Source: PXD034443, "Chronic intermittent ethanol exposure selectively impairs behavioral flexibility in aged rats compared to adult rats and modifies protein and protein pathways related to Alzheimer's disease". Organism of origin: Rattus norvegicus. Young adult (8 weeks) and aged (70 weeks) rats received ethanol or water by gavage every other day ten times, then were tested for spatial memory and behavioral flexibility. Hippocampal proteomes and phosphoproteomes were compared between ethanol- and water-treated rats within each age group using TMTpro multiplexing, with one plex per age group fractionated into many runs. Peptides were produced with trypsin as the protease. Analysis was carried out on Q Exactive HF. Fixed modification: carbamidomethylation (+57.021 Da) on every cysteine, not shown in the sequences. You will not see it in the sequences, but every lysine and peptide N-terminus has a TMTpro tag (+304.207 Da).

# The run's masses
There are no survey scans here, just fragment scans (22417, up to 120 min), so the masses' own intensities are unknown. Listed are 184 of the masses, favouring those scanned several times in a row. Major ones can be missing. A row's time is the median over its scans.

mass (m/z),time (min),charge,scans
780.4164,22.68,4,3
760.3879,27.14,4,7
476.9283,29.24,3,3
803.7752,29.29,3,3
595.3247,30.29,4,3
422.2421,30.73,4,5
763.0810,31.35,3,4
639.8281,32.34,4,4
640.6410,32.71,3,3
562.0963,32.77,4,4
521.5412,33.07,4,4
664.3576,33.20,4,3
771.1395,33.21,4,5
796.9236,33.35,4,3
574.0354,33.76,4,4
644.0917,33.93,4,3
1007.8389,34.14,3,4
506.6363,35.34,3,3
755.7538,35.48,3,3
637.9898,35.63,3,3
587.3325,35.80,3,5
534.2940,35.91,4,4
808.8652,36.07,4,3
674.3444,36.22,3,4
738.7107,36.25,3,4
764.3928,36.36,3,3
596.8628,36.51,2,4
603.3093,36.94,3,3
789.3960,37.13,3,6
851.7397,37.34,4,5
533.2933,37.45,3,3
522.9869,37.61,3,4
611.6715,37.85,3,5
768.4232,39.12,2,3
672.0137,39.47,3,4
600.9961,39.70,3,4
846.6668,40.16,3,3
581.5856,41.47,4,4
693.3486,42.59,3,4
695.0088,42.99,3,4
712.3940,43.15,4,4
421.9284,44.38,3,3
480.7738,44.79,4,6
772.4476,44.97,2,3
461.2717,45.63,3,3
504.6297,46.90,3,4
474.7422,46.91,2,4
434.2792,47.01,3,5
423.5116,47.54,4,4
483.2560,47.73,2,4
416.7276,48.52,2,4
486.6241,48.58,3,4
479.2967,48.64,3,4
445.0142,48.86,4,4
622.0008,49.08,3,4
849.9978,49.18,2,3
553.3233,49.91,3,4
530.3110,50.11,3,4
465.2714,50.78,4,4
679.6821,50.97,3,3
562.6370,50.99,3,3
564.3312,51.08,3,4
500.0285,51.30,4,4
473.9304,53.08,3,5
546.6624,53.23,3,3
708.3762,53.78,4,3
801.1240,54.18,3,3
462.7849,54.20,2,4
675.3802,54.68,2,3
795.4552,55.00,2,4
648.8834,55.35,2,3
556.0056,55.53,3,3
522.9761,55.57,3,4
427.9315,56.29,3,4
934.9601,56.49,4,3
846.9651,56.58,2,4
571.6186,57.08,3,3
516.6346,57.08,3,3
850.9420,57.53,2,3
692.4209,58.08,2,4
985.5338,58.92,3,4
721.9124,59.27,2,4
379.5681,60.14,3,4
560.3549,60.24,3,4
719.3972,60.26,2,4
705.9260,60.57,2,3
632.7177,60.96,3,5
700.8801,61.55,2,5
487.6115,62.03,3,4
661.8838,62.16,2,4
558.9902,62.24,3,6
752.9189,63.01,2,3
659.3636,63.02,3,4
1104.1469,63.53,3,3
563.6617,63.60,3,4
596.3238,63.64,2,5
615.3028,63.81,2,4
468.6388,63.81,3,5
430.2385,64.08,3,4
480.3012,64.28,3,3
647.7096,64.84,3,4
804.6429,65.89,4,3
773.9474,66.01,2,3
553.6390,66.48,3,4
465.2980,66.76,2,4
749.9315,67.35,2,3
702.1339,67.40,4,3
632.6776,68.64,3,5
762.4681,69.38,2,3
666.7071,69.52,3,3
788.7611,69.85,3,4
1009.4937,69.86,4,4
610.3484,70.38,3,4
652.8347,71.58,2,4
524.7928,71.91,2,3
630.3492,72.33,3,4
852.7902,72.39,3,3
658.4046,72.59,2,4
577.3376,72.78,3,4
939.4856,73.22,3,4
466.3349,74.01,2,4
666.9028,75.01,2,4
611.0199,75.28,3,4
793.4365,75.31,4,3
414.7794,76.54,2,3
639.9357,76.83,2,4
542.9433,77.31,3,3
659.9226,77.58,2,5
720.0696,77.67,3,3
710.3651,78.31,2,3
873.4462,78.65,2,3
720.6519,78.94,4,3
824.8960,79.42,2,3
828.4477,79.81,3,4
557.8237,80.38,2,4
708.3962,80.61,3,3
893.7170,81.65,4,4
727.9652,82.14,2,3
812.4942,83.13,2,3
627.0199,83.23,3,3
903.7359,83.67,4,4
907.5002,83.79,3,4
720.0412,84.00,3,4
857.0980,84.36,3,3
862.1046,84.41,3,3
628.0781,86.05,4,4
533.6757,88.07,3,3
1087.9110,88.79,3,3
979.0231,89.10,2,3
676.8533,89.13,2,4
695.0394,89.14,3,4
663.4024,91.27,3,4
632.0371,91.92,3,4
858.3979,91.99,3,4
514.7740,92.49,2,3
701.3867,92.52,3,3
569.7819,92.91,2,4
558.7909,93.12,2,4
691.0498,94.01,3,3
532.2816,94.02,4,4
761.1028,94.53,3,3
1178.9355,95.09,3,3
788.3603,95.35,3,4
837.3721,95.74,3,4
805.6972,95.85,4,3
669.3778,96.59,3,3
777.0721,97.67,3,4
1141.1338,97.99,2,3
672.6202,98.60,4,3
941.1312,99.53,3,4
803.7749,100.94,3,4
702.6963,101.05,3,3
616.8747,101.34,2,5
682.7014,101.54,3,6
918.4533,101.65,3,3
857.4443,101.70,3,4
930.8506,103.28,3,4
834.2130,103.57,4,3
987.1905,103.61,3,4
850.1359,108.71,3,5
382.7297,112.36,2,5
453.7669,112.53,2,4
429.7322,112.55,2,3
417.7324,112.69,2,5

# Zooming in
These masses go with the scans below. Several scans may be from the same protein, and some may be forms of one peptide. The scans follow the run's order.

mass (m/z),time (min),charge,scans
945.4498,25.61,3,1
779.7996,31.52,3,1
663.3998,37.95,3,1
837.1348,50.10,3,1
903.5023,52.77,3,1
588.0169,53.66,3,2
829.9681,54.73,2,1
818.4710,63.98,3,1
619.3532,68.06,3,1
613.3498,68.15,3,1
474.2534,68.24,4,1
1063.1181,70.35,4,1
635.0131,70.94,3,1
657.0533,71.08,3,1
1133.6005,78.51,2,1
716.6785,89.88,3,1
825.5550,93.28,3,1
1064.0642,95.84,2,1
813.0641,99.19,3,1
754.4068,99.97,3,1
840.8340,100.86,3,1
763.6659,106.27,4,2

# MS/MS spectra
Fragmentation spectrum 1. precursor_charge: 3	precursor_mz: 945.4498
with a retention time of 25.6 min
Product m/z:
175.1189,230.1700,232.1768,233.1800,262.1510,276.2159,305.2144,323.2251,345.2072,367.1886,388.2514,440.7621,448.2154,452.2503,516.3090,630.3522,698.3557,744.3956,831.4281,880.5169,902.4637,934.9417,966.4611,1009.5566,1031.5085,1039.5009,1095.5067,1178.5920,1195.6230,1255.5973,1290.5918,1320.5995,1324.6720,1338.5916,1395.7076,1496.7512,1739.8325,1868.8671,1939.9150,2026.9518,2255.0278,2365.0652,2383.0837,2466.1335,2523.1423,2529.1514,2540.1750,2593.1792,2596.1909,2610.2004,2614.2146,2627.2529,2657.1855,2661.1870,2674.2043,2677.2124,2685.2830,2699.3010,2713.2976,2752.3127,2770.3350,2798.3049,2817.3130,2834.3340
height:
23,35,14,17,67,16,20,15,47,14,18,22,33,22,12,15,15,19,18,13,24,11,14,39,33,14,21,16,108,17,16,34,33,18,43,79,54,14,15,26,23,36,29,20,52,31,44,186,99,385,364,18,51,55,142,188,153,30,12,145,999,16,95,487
Potential peptides:
1. M[Oxidation]QNNSAENETAEGEEKGESR, 0.99
Matched peaks: 175.12 y1; 262.15 y2; 305.21 intact tag; 440.76 y5^2; 448.22 y4; 452.25 b1; 516.31 b2-CH4SO; 630.35 b3-CH4SO; 698.36 y10^2; 744.40 b4-CH4SO; 831.43 b5-CH4SO; 880.52 y5; 902.46 b6-CH4SO; 934.94 y14^2; 966.46 b6; 1009.56 y6; 1031.51 b7-CH4SO; 1095.51 b7; 1178.59 y8-NH3; 1195.62 y8; 1324.67 y9; 1338.59 b9; 1395.71 y10; 1496.75 y11; 1739.83 y13; 1868.87 y14; 1939.92 y15; 2026.95 y16; 2255.03 y18; 2365.07 y19-H2O; 2383.08 y19; 2834.33 precursor

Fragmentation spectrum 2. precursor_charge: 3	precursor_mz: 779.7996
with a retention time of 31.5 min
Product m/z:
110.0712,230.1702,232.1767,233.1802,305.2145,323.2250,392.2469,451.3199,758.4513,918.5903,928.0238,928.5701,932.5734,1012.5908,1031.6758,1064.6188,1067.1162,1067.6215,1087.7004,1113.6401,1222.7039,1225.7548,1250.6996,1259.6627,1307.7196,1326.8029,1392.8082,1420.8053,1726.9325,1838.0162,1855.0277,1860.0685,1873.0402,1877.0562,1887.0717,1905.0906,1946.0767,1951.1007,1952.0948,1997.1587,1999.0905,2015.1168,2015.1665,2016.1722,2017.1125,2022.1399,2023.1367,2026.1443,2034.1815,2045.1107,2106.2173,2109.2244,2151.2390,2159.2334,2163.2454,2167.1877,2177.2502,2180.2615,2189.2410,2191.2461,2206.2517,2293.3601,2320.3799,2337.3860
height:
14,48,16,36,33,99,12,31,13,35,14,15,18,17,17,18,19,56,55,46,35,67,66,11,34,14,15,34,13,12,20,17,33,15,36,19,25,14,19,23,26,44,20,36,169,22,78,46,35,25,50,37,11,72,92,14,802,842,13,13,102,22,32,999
Potential peptides: no peptide assigned

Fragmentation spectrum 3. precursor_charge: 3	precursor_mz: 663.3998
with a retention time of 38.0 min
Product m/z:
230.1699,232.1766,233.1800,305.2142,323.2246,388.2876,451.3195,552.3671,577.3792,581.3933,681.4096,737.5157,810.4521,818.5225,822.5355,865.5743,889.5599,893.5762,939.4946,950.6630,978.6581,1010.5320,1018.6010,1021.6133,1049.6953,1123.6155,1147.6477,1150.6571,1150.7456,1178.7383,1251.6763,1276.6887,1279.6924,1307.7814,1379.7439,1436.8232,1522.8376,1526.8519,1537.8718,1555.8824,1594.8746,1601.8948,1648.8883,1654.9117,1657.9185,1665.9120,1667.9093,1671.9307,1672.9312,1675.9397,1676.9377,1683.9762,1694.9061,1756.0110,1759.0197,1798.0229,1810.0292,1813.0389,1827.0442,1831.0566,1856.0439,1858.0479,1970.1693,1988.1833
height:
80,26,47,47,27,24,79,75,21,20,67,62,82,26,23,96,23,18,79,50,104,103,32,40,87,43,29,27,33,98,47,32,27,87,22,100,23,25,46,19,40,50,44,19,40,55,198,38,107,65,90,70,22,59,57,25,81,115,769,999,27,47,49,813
Potential peptides:
1. KQLAEEETK, 0.99
Matched peaks: 305.21 intact tag; 451.32 y1; 552.37 y2; 681.41 y3; 737.52 b1; 810.45 y4; 865.57 b2; 939.49 y5; 950.66 a3; 978.66 b3; 1010.53 y6; 1049.70 b4; 1123.62 y7; 1150.75 a5; 1178.74 b5; 1251.68 y8; 1307.78 b6; 1436.82 b7; 1537.87 b8; 1988.18 precursor

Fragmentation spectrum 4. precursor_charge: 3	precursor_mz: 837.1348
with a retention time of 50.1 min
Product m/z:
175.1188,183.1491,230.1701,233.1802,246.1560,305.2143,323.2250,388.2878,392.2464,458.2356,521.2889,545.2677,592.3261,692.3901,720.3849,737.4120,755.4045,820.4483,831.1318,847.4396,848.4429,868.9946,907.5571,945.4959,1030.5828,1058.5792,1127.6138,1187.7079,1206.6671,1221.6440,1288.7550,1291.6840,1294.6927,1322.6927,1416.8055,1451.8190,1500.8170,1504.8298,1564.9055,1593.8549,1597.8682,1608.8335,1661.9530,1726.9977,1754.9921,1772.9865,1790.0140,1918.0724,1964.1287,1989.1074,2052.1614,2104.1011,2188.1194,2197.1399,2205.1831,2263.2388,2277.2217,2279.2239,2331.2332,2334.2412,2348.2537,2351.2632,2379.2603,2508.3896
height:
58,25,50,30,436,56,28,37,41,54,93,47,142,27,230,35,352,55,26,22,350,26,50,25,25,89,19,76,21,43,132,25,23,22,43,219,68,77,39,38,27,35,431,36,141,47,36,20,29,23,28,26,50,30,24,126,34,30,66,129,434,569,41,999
Potential peptides:
1. SEAQQPIYTKPLSPDAR, 0.99
Matched peaks: 175.12 y1; 246.16 y2; 305.21 intact tag; 392.25 b1; 458.24 y4; 521.29 b2; 545.27 y5; 592.33 b3; 692.39 a4; 720.38 b4; 755.40 y7; 820.45 a5; 831.13 precursor-H2O^3; 848.44 b5; 868.99 b10-H2O^2; 907.56 internal PIYTK; 945.50 b6; 1030.58 a7; 1058.58 b7; 1187.71 y8; 1221.64 b8; 1288.76 y9; 1294.69 a9; 1322.69 b9; 1451.82 y10; 1564.91 y11; 1661.95 y12; 1727.00 a10; 1754.99 b10; 1772.99 y13-NH3; 1790.01 y13; 1918.07 y14; 1989.11 y15; 2052.16 b13

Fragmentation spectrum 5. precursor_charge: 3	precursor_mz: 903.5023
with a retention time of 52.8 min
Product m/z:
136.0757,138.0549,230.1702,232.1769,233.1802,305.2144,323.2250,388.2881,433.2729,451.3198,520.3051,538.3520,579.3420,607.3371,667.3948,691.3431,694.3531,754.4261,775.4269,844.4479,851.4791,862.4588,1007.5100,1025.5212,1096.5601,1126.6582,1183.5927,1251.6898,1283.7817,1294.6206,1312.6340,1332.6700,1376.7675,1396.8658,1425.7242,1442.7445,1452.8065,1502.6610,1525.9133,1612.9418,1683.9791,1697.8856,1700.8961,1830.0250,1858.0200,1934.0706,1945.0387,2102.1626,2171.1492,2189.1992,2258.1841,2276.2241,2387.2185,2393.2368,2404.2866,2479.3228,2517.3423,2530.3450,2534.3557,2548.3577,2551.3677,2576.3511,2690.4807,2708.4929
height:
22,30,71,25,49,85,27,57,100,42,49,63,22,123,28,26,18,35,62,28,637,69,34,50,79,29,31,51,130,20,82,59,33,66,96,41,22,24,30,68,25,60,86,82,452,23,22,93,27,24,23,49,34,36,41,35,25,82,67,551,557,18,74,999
Potential peptides:
1. QSSPASYASELKPSESK, 0.99
Matched peaks: 136.08 imm. Y; 305.21 intact tag; 433.27 b1; 451.32 y1; 520.31 b2; 538.35 y2; 579.34 a3; 607.34 b3; 667.39 y3; 754.43 y4; 775.43 b5; 844.45 b6-H2O; 851.48 y5; 862.46 b6; 1007.51 b7-H2O; 1025.52 b7; 1096.56 b8; 1183.59 b9; 1283.78 y6; 1294.62 b10-H2O; 1312.63 b10; 1396.87 y7; 1425.72 b11; 1525.91 y8; 1612.94 y9; 1683.98 y10; 1830.03 y11-NH3; 1858.02 b12; 1934.07 y12; 2102.16 y14; 2171.15 b15; 2189.20 y15; 2258.18 b16; 2276.22 y16; 2708.49 precursor

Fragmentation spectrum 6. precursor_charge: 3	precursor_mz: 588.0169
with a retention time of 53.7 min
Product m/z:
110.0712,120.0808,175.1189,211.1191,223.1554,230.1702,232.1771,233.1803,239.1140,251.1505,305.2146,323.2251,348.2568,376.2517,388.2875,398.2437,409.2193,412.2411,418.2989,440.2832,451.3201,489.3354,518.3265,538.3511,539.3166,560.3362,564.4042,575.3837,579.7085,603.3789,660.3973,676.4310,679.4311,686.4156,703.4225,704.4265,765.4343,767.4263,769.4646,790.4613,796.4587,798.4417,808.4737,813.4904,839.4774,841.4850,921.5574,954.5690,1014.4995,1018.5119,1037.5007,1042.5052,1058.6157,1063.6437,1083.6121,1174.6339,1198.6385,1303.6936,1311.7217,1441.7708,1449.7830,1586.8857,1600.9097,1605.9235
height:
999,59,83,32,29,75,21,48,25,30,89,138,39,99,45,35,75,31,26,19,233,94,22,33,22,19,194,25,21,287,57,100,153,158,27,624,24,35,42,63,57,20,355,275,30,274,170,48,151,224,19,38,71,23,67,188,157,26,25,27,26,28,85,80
Potential peptides:
1. ALNTHIEDLK, 0.99
Matched peaks: 110.07 imm. H; 211.12 internal TH-CO; 223.16 internal HI-CO; 239.11 internal TH; 251.15 internal HI; 305.21 intact tag; 348.26 a1; 376.25 b1; 412.24 b5-H2O^2; 451.32 y1; 489.34 b2; 564.40 y2; 575.38 a3; 603.38 b3; 676.43 a4; 679.43 y3; 686.42 b4-H2O; 704.43 b4; 790.46 y4-H2O; 808.47 y4; 813.49 a5; 841.49 b5; 921.56 y5; 954.57 b6; 1058.62 y6; 1083.61 b7; 1198.64 b8; 1311.72 b9

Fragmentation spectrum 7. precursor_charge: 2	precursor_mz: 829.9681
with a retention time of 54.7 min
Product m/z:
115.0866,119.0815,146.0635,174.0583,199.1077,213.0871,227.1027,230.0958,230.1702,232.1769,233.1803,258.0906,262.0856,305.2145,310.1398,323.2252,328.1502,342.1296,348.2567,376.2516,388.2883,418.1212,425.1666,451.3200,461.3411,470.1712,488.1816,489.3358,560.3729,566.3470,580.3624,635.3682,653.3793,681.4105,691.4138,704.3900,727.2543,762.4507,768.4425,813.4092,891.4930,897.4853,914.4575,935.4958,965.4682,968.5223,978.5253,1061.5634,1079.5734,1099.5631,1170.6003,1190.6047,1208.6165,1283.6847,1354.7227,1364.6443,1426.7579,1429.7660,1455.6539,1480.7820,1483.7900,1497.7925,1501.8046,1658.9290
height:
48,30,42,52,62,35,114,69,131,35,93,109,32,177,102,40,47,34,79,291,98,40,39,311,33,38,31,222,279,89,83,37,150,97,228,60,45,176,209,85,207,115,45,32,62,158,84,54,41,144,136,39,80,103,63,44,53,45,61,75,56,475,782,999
Potential peptides:
1. ALAMAESTEK, 0.99
Matched peaks: 305.21 intact tag; 348.26 a1; 376.25 b1; 451.32 y1; 461.34 a2; 489.34 b2; 560.37 b3; 580.36 y2; 681.41 y3; 691.41 b4; 762.45 b5; 768.44 y4; 891.49 b6; 897.49 y5; 968.52 y6; 978.53 b7; 1061.56 b8-H2O; 1079.57 b8; 1099.56 y7; 1170.60 y8; 1190.60 b9-H2O; 1208.62 b9; 1283.68 y9; 1658.93 precursor

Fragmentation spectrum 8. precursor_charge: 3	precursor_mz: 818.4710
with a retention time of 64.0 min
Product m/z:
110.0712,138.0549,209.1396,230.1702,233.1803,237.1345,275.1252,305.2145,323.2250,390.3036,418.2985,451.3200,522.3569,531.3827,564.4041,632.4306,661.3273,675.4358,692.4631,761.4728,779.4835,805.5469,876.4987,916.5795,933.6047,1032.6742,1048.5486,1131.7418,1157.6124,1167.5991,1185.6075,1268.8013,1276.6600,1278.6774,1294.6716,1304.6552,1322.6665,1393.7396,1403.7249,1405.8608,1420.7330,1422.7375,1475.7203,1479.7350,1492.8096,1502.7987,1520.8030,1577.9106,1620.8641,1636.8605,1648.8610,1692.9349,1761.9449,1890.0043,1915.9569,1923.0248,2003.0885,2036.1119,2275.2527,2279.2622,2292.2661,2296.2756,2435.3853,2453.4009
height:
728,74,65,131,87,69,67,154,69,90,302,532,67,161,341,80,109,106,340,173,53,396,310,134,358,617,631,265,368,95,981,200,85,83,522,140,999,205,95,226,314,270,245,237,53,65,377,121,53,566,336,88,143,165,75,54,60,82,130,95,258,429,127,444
Potential peptides:
1. IITEN[Deamidated]GDHHVVQLQLK, 0.99
Matched peaks: 110.07 imm. H; 209.14 internal HV-CO; 237.13 internal HV; 275.13 internal HH; 305.21 intact tag; 390.30 a1; 418.30 b1; 451.32 y1; 531.38 b2; 564.40 y2; 632.43 b3; 675.44 y3-NH3; 692.46 y3; 761.47 b4; 805.55 y4; 876.50 b5; 916.58 y5-NH3; 933.60 y5; 1032.67 y6; 1048.55 b7; 1131.74 y7; 1157.61 a8; 1167.60 b8-H2O; 1185.61 b8; 1268.80 y8; 1294.67 a9; 1304.66 b9-H2O; 1322.67 b9; 1403.72 b10-H2O; 1405.86 y9; 1492.81 a11; 1502.80 b11-H2O; 1520.80 b11; 1577.91 y11; 1620.86 a12; 1648.86 b12; 1692.93 y12; 1761.94 b13; 1890.00 b14; 1923.02 y14; 2003.09 b15; 2036.11 y15; 2453.40 precursor

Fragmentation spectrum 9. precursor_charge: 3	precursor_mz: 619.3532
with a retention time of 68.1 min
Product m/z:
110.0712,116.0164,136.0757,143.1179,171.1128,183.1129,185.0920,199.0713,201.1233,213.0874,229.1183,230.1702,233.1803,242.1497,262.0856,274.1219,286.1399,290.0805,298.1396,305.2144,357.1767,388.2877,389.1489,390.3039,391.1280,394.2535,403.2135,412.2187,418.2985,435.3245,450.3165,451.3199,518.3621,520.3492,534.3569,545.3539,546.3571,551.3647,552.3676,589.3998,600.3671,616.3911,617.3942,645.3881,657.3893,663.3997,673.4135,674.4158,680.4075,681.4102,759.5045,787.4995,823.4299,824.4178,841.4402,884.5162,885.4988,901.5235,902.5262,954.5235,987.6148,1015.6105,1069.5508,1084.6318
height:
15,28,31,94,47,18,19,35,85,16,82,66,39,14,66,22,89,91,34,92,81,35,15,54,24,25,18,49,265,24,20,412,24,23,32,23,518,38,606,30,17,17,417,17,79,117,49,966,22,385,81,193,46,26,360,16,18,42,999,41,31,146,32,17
Potential peptides:
1. LQAGIDLCETK, 0.99
Matched peaks: 143.12 internal GI-CO; 171.11 internal GI; 201.12 internal ID-CO; 229.12 internal ID; 242.15 internal AGI; 262.09 internal CE-CO; 274.12 internal LC; 286.14 internal GID; 290.08 internal CE; 305.21 intact tag; 357.18 internal AGID; 389.15 internal DLC; 390.30 a1; 391.13 internal CET; 412.22 y4-H2O^2; 418.30 b1; 451.32 y1; 518.36 a2; 534.36 y2-H2O; 546.36 b2; 552.37 y2; 589.40 a3; 600.37 b3-NH3; 617.39 b3; 657.39 b4-NH3; 663.40 y3-H2O; 674.42 b4; 681.41 y3; 759.50 a5; 787.50 b5; 823.43 y4-H2O; 824.42 y4-NH3; 841.44 y4; 884.52 b6-H2O; 885.50 b6-NH3; 902.53 b6; 954.52 y5; 987.61 a7; 1015.61 b7; 1069.55 y6

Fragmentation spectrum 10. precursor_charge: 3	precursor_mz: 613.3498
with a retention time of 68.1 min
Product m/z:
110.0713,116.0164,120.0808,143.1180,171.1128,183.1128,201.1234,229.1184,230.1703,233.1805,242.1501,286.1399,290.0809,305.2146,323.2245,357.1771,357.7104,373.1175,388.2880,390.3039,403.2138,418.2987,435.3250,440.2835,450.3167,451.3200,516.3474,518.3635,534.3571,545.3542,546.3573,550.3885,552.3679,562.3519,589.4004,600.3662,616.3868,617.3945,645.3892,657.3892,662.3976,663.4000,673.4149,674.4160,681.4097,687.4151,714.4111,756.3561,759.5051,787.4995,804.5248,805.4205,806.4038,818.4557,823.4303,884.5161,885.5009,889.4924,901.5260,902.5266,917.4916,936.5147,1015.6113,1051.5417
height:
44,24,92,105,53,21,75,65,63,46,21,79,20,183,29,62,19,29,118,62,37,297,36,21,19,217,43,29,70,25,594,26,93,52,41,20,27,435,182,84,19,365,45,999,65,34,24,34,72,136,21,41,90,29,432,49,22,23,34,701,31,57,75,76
Against scan 9, this peptide measures about 18.01 Da lighter. Recurring here: that scan's b1, b2, b3, b4, b5, b6, b7 and y1. Moved by the same mass: that scan's y2 to 534.36, y3 to 663.40, y4 to 823.43, y5 to 936.51, y6 to 1051.54.
Potential peptides:
1. LQAGIDLCET[Dehydrated]K, 0.60
2. LQAGIDLCE[Dehydrated]TK, 0.30
These differ only in where the modification sits.
Matched peaks, assuming the first: 143.12 internal GI-CO; 171.11 internal GI; 201.12 internal ID-CO; 229.12 internal ID; 242.15 internal AGI; 286.14 internal GID; 290.08 internal CE; 305.21 intact tag; 357.18 internal AGID; 373.12 internal CET[Dehydrated]; 390.30 a1; 403.21 y4-H2O^2; 418.30 b1; 451.32 y1; 516.35 y2-H2O; 518.36 a2; 534.36 y2; 546.36 b2; 589.40 a3; 600.37 b3-NH3; 617.39 b3; 645.39 y3-H2O; 657.39 b4-NH3; 663.40 y3; 674.42 b4; 759.51 a5; 787.50 b5; 805.42 y4-H2O; 806.40 y4-NH3; 823.43 y4; 884.52 b6-H2O; 885.50 b6-NH3; 902.53 b6; 936.51 y5; 1015.61 b7; 1051.54 y6

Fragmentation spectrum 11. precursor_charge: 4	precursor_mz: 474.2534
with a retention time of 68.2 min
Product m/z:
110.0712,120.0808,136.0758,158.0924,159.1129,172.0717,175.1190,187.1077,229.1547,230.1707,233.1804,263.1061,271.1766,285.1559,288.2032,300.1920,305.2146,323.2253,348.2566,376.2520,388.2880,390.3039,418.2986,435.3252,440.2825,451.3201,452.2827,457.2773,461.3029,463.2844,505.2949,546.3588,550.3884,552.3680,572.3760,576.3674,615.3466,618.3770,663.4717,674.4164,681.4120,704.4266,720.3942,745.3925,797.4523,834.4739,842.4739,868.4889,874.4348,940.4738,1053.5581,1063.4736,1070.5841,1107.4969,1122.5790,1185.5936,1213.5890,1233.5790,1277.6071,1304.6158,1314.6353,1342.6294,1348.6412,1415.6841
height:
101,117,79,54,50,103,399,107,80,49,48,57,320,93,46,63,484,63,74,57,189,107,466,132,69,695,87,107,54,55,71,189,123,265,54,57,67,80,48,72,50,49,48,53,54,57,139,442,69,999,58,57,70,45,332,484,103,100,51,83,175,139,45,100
Relative to scan 9, this peptide measures about 37.95 Da heavier. Recurring here: scan 9's b1, b2, b4, y1, y2 and y3. Moved by the same mass: scan 9's b6 to 940.47, b7 to 1053.56, y6 to 1107.50.
Potential peptides:
1. LQAGIDLCETK with a calcium ion in place of two protons (+37.947 Da) (unlocalised), 0.90
Matched peaks: 305.21 intact tag; 390.30 a1; 418.30 b1; 451.32 y1; 546.36 b2; 552.37 y2; 674.42 b4; 681.41 y3; 940.47 b6; 1053.56 b7; 1107.50 y6; 1185.59 a8; 1213.59 b8; 1277.61 y8; 1314.64 a9; 1342.63 b9; 1348.64 y9

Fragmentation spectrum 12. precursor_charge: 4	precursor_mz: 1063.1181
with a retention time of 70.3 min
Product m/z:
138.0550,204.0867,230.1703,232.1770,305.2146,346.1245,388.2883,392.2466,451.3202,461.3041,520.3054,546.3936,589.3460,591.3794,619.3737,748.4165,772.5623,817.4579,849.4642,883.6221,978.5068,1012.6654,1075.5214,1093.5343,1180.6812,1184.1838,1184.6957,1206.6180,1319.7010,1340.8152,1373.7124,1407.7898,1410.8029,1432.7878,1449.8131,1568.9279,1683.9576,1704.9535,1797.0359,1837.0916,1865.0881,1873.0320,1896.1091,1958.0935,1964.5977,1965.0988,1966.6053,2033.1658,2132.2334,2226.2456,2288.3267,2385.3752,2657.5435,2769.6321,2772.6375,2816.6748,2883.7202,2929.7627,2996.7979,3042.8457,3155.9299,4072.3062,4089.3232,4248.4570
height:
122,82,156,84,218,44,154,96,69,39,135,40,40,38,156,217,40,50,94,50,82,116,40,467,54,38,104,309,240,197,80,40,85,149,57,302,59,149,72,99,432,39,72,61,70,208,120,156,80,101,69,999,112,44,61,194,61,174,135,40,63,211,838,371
Potential peptides:
1. SQVETEDLILKPGVVHVIDIDRGDEKK, 0.99
Matched peaks: 305.21 intact tag; 346.12 internal TED; 392.25 b1; 451.32 y1; 520.31 b2; 546.39 internal LK; 589.35 internal PGVVHV; 591.38 a3; 619.37 b3; 748.42 b4; 772.56 internal LILK; 849.46 b5; 883.62 y2; 978.51 b6; 1012.67 y3; 1075.52 b7-H2O; 1093.53 b7; 1184.18 y16-H2O^2; 1184.70 y16-H2O^2 13C; 1206.62 b8; 1319.70 b9; 1340.82 y6; 1432.79 b10; 1568.93 y8; 1683.96 y9; 1797.04 y10; 1837.09 a11; 1865.09 b11; 1896.11 y11; 2033.17 y12; 2132.23 y13; 2288.33 y15; 2385.38 y16

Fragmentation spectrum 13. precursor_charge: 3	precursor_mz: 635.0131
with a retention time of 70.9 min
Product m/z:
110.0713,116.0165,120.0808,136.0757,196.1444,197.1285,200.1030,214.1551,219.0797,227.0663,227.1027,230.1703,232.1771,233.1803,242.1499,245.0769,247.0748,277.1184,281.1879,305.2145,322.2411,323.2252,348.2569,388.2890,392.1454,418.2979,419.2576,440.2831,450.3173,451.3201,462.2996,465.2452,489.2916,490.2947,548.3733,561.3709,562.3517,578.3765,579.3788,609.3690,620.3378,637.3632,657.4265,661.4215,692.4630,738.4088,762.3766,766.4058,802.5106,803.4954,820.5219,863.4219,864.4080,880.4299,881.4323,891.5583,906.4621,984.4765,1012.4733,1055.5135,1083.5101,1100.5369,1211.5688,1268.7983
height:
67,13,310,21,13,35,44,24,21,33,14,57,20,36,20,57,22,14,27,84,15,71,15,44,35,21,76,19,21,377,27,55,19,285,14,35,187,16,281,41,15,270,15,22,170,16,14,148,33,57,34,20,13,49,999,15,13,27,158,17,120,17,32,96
Potential peptides:
1. NAFEDMAQLQK, 0.99
Matched peaks: 120.08 imm. F; 200.10 internal AQ; 214.16 internal QL-CO; 219.08 internal DM-CO; 227.07 internal ED-H2O; 242.15 internal QL; 245.08 internal ED; 247.07 internal DM; 277.12 internal FE; 305.21 intact tag; 392.15 internal FED; 419.26 b1; 451.32 y1; 462.30 a2; 490.29 b2; 561.37 y2-H2O; 562.35 y2-NH3; 579.38 y2; 609.37 a3; 620.34 b3-NH3; 637.36 b3; 692.46 y3; 738.41 a4; 766.41 b4; 802.51 y4-H2O; 803.50 y4-NH3; 820.52 y4; 863.42 b5-H2O; 864.41 b5-NH3; 881.43 b5; 891.56 y5; 984.48 a6; 1012.47 b6; 1055.51 a7; 1083.51 b7; 1211.57 b8

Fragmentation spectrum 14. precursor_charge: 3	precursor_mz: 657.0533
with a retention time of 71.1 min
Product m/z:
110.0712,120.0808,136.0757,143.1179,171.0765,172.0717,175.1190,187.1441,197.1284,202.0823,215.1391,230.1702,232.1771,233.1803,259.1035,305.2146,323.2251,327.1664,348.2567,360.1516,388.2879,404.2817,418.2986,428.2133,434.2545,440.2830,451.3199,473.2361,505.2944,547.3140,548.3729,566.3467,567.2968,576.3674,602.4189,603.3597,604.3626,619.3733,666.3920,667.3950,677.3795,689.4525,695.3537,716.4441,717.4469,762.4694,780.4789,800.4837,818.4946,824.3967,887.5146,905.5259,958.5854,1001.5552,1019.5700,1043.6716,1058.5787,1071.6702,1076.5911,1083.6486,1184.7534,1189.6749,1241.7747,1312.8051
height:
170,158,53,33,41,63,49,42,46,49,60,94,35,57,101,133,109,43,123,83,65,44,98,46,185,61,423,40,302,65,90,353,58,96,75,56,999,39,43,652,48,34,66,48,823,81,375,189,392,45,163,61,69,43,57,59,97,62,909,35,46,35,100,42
Potential peptides:
1. EAVITSNGLLTDK, 0.99
Matched peaks: 172.07 internal NG; 187.14 internal IT-CO; 197.13 internal IT-H2O; 202.08 internal SN; 215.14 internal IT; 259.10 internal SNG; 305.21 intact tag; 360.15 internal TSNG; 434.25 b1; 451.32 y1; 505.29 b2; 566.35 y2; 576.37 a3; 604.36 b3; 667.40 y3; 689.45 a4; 717.45 b4; 762.47 y4-H2O; 780.48 y4; 800.48 b5-H2O; 818.49 b5; 887.51 b6-H2O; 905.53 b6; 1001.56 b7-H2O; 1019.57 b7; 1058.58 b8-H2O; 1076.59 b8; 1189.67 b9

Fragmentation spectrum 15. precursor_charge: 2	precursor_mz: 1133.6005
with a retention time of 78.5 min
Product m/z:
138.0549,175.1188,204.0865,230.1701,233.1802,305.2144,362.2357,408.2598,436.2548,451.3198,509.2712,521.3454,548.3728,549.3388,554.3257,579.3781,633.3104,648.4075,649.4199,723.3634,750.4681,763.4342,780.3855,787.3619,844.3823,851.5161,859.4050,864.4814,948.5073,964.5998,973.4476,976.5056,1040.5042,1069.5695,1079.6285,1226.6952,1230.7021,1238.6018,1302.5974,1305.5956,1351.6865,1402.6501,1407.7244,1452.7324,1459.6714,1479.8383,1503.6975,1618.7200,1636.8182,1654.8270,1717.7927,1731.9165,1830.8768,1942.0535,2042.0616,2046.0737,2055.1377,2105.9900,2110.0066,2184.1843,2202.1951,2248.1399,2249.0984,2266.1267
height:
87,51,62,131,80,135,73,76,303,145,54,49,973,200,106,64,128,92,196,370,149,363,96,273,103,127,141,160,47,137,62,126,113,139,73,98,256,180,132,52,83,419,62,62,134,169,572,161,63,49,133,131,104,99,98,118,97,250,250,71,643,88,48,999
Potential peptides:
1. GM[Oxidation]YDGPVFDLTTTPK, 0.99
Matched peaks: 305.21 intact tag; 362.24 b1; 451.32 y1; 509.27 b2; 548.37 y2; 649.42 y3; 723.36 b4-CH4SO; 750.47 y4; 780.39 b5-CH4SO; 787.36 b4; 844.38 b5; 851.52 y5; 964.60 y6; 976.51 b7-CH4SO; 1040.50 b7; 1079.63 y7; 1226.70 y8; 1238.60 b9-CH4SO; 1302.60 b9; 1351.69 b10-CH4SO; 1452.73 b11-CH4SO; 1479.84 y11; 1654.83 b13-CH4SO

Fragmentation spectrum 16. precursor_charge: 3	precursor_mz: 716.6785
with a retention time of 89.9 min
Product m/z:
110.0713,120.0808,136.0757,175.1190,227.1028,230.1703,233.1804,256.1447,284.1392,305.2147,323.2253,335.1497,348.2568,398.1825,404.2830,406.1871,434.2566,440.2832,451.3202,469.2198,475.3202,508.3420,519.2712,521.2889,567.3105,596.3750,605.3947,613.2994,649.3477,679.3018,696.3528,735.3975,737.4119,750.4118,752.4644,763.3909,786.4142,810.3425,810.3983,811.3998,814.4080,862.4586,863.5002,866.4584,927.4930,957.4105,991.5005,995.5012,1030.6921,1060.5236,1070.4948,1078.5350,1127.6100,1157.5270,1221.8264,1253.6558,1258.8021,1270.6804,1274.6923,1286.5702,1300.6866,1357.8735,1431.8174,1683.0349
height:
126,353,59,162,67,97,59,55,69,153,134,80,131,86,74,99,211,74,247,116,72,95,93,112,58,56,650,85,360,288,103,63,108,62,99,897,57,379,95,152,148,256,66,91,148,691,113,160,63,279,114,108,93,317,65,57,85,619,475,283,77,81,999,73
Potential peptides:
1. ESQNVESIFMCLACR, 0.99
Matched peaks: 120.08 imm. F; 175.12 y1; 305.21 intact tag; 335.15 y2; 406.19 y3; 434.26 b1; 519.27 y4; 521.29 b2; 649.35 b3; 679.30 y5; 735.40 a4; 763.39 b4; 810.34 y6; 862.46 b5; 957.41 y7; 991.50 b6; 1060.52 b7-H2O; 1070.49 y8; 1078.54 b7; 1157.53 y9; 1286.57 y10

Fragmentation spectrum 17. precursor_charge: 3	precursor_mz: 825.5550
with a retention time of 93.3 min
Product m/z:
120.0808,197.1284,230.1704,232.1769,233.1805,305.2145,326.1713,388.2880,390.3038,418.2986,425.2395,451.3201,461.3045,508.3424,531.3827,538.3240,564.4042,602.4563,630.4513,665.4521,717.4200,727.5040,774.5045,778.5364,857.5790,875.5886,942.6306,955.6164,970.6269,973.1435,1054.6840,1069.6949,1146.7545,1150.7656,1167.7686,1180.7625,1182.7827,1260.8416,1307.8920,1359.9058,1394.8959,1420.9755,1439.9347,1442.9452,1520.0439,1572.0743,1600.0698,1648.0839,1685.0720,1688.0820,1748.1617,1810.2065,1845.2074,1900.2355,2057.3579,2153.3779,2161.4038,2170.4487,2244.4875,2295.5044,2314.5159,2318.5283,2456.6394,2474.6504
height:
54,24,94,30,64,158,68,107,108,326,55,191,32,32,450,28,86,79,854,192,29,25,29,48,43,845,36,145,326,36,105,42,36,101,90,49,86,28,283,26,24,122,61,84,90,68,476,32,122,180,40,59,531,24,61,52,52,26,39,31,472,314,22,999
Potential peptides:
1. ILVPVEVIKPITLK, 0.99
Matched peaks: 197.13 internal VP; 305.21 intact tag; 326.17 internal PVE; 390.30 a1; 418.30 b1; 425.24 internal VPVE; 451.32 y1; 531.38 b2; 538.32 internal PVEVI; 564.40 y2; 602.46 a3; 630.45 b3; 665.45 y3; 727.50 b4; 774.50 internal EVIK; 778.54 y4; 857.58 y5-H2O; 875.59 y5; 955.62 b6; 970.63 internal PVEVIK; 1054.68 b7; 1167.77 b8; 1307.89 y6; 1420.98 y7; 1520.04 y8; 1572.07 a9; 1600.07 b9; 1748.16 y10; 1810.21 b11; 1845.21 y11; 2057.36 y13; 2474.65 precursor

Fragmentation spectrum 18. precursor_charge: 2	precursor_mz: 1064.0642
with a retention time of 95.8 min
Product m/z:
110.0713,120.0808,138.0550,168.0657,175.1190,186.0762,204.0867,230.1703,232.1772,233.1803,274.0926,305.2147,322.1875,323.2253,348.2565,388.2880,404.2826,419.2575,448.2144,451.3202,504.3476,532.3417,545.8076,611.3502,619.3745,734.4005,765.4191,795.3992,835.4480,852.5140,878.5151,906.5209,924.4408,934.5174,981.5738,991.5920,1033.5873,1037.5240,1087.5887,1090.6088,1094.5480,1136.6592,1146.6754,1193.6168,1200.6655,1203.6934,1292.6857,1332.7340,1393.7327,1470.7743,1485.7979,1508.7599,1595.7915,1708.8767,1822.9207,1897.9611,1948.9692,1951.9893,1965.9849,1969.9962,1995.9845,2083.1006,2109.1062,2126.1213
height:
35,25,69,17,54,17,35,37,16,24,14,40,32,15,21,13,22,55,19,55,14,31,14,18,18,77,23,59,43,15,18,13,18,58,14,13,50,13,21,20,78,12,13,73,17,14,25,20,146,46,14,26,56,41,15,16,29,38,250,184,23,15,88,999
Potential peptides:
1. NLSDTVVGLESFIGSER, 0.99
Matched peaks: 120.08 imm. F; 175.12 y1; 305.21 intact tag; 419.26 b1; 448.21 y4; 504.35 a2; 532.34 b2; 619.37 b3; 734.40 b4; 795.40 y7; 835.45 b5; 906.52 a6; 924.44 y8; 934.52 b6; 1033.59 b7; 1037.52 y9; 1090.61 b8; 1094.55 y10; 1193.62 y11; 1203.69 b9; 1292.69 y12; 1332.73 b10; 1393.73 y13; 1508.76 y14; 1595.79 y15; 1708.88 y16

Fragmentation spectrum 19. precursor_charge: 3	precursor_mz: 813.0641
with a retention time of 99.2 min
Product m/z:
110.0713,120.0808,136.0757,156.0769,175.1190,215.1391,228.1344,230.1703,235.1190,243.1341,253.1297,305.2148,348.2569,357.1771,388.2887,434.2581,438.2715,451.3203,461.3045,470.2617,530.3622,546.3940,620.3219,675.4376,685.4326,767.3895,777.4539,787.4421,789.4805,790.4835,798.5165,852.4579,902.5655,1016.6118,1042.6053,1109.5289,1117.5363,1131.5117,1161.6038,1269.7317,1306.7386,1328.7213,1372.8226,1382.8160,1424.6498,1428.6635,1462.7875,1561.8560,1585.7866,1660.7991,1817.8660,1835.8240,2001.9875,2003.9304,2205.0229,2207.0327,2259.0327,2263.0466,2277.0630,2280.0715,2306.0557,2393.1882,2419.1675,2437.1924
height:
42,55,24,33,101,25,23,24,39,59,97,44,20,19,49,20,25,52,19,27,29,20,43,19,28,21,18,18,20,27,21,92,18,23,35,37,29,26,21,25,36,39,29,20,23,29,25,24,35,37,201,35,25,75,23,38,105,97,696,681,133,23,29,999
Potential peptides:
1. EADFLGGMECTLGQIVSQR with a sodium ion in place of a proton (+21.982 Da); the site is not settled, 0.40
2. something else, 0.60
Matched peaks: 120.08 imm. F; 175.12 y1; 305.21 intact tag; 434.26 b1; 620.32 b3; 767.39 b4; 787.44 y7; 1161.60 y10; 1817.87 y16; 1835.82 b14; 2003.93 y18; 2437.19 precursor

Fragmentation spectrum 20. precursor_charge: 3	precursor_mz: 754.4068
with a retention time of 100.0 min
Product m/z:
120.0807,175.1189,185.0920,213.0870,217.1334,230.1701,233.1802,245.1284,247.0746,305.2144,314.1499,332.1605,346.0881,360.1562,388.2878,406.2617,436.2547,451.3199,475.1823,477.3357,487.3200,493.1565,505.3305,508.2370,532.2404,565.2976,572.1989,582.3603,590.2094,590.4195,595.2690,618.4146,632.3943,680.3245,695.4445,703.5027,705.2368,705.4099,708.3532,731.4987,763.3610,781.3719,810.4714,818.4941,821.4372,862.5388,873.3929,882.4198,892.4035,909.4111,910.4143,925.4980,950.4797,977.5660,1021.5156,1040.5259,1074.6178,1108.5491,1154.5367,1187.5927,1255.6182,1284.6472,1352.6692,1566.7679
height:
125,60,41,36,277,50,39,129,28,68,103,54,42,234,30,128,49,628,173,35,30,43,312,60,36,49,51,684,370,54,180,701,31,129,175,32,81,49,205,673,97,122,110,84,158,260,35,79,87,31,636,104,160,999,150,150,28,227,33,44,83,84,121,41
Potential peptides:
1. TVILMDPFDDDLMK, 0.99
Matched peaks: 120.08 imm. F; 185.09 internal DP-CO; 213.09 internal DP; 217.13 internal PF-CO; 245.13 internal PF; 247.07 internal MD; 305.21 intact tag; 346.09 internal DDD; 360.16 internal LMD; 406.26 b1; 451.32 y1; 475.18 internal DPFD; 477.34 a2; 487.32 b2-H2O; 493.16 internal FDDD; 505.33 b2; 582.36 y2; 590.21 internal PFDDD; 590.42 a3; 618.41 b3; 695.44 y3; 703.50 a4; 731.50 b4; 810.47 y4; 862.54 b5; 925.50 y5; 977.57 b6; 1040.53 y6; 1074.62 b7; 1187.59 y7; 1284.65 y8; 1566.77 b11
Probably mixed in: MEDTEPFSAELLSAMMR (3+, m/z 754.70): 175.12 y1; 508.24 y4; 565.30 b2; 595.27 y5; 680.32 b3; 708.35 y6; 781.37 b4; 821.44 y7; 910.41 b5; 950.48 y8; 1021.52 y9; 1108.55 y10; 1154.54 b7; 1255.62 y11; 1352.67 y12

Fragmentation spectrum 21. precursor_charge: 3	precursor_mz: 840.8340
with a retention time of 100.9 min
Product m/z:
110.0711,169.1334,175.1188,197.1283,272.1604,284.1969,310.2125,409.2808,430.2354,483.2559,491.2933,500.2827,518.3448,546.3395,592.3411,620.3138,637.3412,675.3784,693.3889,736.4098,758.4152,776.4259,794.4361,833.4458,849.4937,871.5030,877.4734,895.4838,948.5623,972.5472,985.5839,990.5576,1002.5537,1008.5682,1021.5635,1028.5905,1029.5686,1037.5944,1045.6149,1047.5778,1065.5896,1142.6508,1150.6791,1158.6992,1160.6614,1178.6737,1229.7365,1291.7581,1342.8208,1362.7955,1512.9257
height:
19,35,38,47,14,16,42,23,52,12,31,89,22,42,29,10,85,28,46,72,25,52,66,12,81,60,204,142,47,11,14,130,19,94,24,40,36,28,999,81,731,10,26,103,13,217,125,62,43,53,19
Potential peptides:
1. WTTTTLGLLAIPVIVHPIDR, 0.99
Matched peaks: 110.07 imm. H; 169.13 internal PV-CO; 175.12 y1; 197.13 internal PV; 272.16 internal TLG; 284.20 internal LGL; 310.21 internal IPV; 409.28 internal PVIV; 483.26 y4-NH3; 491.29 b1; 500.28 y4; 546.34 internal PVIVH; 592.34 b2; 620.31 y5-NH3; 637.34 y5; 675.38 b3-H2O; 693.39 b3; 736.41 y6; 776.43 b4-H2O; 794.44 b4; 849.49 y7; 877.47 b5-H2O; 895.48 b5; 948.56 y8; 990.56 b6-H2O; 1008.57 b6; 1028.59 y9-NH3; 1037.59 a7; 1045.61 y9; 1047.58 b7-H2O; 1065.59 b7; 1150.68 a8; 1158.70 y10; 1160.66 b8-H2O; 1178.67 b8; 1229.74 y11; 1291.76 b9; 1342.82 y12; 1362.80 b10; 1512.93 y14

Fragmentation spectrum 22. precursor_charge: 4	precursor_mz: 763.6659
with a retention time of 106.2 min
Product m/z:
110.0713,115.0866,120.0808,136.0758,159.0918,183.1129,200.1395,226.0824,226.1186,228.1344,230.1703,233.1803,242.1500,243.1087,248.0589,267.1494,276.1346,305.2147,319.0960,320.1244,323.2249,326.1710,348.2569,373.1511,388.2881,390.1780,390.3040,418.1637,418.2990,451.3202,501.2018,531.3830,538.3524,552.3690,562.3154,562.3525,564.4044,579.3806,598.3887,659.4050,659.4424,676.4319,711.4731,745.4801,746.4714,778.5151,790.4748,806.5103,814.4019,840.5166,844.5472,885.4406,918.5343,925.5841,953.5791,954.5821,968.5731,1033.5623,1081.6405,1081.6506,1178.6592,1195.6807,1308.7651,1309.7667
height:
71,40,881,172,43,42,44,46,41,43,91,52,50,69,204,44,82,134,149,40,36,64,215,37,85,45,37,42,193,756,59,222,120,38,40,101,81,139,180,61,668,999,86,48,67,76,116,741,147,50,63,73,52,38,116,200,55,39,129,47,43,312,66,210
Potential peptides:
1. LLQFFQNIIYTEGFDGANPQK, 0.99
Matched peaks: 120.08 imm. F; 136.08 imm. Y; 200.14 internal NI-CO; 226.12 internal PQ; 228.13 internal NI; 242.15 internal LQ; 243.11 internal QN; 276.13 internal QF; 305.21 intact tag; 320.12 internal GFD; 390.18 internal FQN; 390.30 a1; 418.30 b1; 451.32 y1; 531.38 b2; 562.35 y2-NH3; 579.38 y2; 659.41 y3-NH3; 659.44 b3; 676.43 y3; 778.52 a4; 790.47 y4; 806.51 b4; 918.53 y6; 925.58 a5; 953.58 b5; 1033.56 y7; 1081.64 b6; 1178.66 b7-NH3; 1195.68 b7; 1308.77 b8

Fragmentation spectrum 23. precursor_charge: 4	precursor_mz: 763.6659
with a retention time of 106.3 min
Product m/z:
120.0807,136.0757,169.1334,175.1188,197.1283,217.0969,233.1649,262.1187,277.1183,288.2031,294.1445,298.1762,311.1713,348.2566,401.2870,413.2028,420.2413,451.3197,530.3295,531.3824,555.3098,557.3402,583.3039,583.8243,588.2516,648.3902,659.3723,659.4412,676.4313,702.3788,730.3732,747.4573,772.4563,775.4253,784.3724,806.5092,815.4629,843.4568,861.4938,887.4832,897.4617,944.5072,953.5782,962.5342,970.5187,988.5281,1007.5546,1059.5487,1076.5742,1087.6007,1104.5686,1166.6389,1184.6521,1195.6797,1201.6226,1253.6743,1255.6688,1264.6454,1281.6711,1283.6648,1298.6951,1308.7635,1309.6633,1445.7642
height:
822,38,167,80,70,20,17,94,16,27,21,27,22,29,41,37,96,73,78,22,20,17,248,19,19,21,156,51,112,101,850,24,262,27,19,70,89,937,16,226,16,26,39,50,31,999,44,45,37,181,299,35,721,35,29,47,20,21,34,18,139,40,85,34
Same precursor as scan 22 and at about the same time. Recurring here: scan 22's b2, b3, b4, b5, b7, b8, y1 and y3.
Potential peptides:
1. LLQFFQNIIYTEGFDGANPQK, 0.90
Matched peaks: 120.08 imm. F; 136.08 imm. Y; 451.32 y1; 531.38 b2; 659.44 b3; 676.43 y3; 806.51 b4; 953.58 b5; 1195.68 b7; 1308.76 b8
Probably mixed in: DYFLFNPVTDIEEIIR (3+, m/z 763.41): 175.12 y1; 288.20 y2; 401.29 y3; 530.33 y4; 583.30 b2; 659.37 y5; 730.37 b3; 772.46 y6; 843.46 b4; 887.48 y7; 988.53 y8; 1087.60 y9; 1104.57 b6; 1184.65 y10; 1201.62 b7; 1298.70 y11; 1445.76 y12

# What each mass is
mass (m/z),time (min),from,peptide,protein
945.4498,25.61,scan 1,M[Oxidation]QNNSAENETAEGEEKGESR,Cald1
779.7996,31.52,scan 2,no label,-
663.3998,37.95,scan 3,KQLAEEETK,Huwe1
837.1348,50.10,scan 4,SEAQQPIYTKPLSPDAR,Lima1
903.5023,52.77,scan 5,QSSPASYASELKPSESK,Lima1
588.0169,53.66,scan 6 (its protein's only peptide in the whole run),ALNTHIEDLK,Rmdn2 (rests on one peptide)
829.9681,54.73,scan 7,ALAMAESTEK,Huwe1
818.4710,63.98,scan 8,IITEN[Deamidated]GDHHVVQLQLK,Plxna4
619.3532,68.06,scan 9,LQAGIDLCETK,Asrgl1
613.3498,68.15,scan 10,LQAGIDLCET[Dehydrated]K (site uncertain),Asrgl1
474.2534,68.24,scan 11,LQAGIDLCETK + a calcium ion in place of two protons (+37.947 Da) (site open),Asrgl1
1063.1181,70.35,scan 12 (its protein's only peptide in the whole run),SQVETEDLILKPGVVHVIDIDRGDEKK,Aqp4 (rests on one peptide)
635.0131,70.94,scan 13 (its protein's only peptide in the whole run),NAFEDMAQLQK,Amigo1 (rests on one peptide)
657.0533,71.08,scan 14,EAVITSNGLLTDK,a variant or close relative of Aass
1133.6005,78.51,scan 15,GM[Oxidation]YDGPVFDLTTTPK,Dpysl3
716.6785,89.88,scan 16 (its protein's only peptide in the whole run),ESQNVESIFMCLACR,Rab33a (rests on one peptide)
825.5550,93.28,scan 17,ILVPVEVIKPITLK,Plxna4
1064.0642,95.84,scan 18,NLSDTVVGLESFIGSER,Elp4
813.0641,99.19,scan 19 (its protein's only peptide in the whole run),EADFLGGMECTLGQIVSQR + a sodium ion in place of a proton (+21.982 Da) (site open) (only a guess),"Cpne4, if the peptide is right (rests on one peptide)"
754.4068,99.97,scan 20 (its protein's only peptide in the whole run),TVILMDPFDDDLMK,Acsl5 (rests on one peptide)
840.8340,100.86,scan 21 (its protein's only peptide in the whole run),WTTTTLGLLAIPVIVHPIDR,Mtfp1 (rests on one peptide)
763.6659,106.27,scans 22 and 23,LLQFFQNIIYTEGFDGANPQK,Elp4

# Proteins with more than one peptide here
- Scans 3 and 7: 2 peptides of E3 ubiquitin-protein ligase HUWE1 (Huwe1, P51593). These scans cover residues 2240-2249 and 2772-2780 of its 4454 residues.
- Scans 4 and 5: 2 peptides of LIM domain and actin-binding protein 1 (Lima1, F1LR10). These scans cover residues 281-297 and 348-364 of its 755 residues.
- Scans 8 and 17: 2 peptides of Plexin-A4 (Plxna4, D3ZES7). These scans cover residues 622-637 and 709-722 of its 1893 residues.
- Scans 18, 22 and 23: 2 peptides of Elongator complex protein 4 (Elp4, F1M086). These scans cover residues 226-246 and 318-334 of its 423 residues.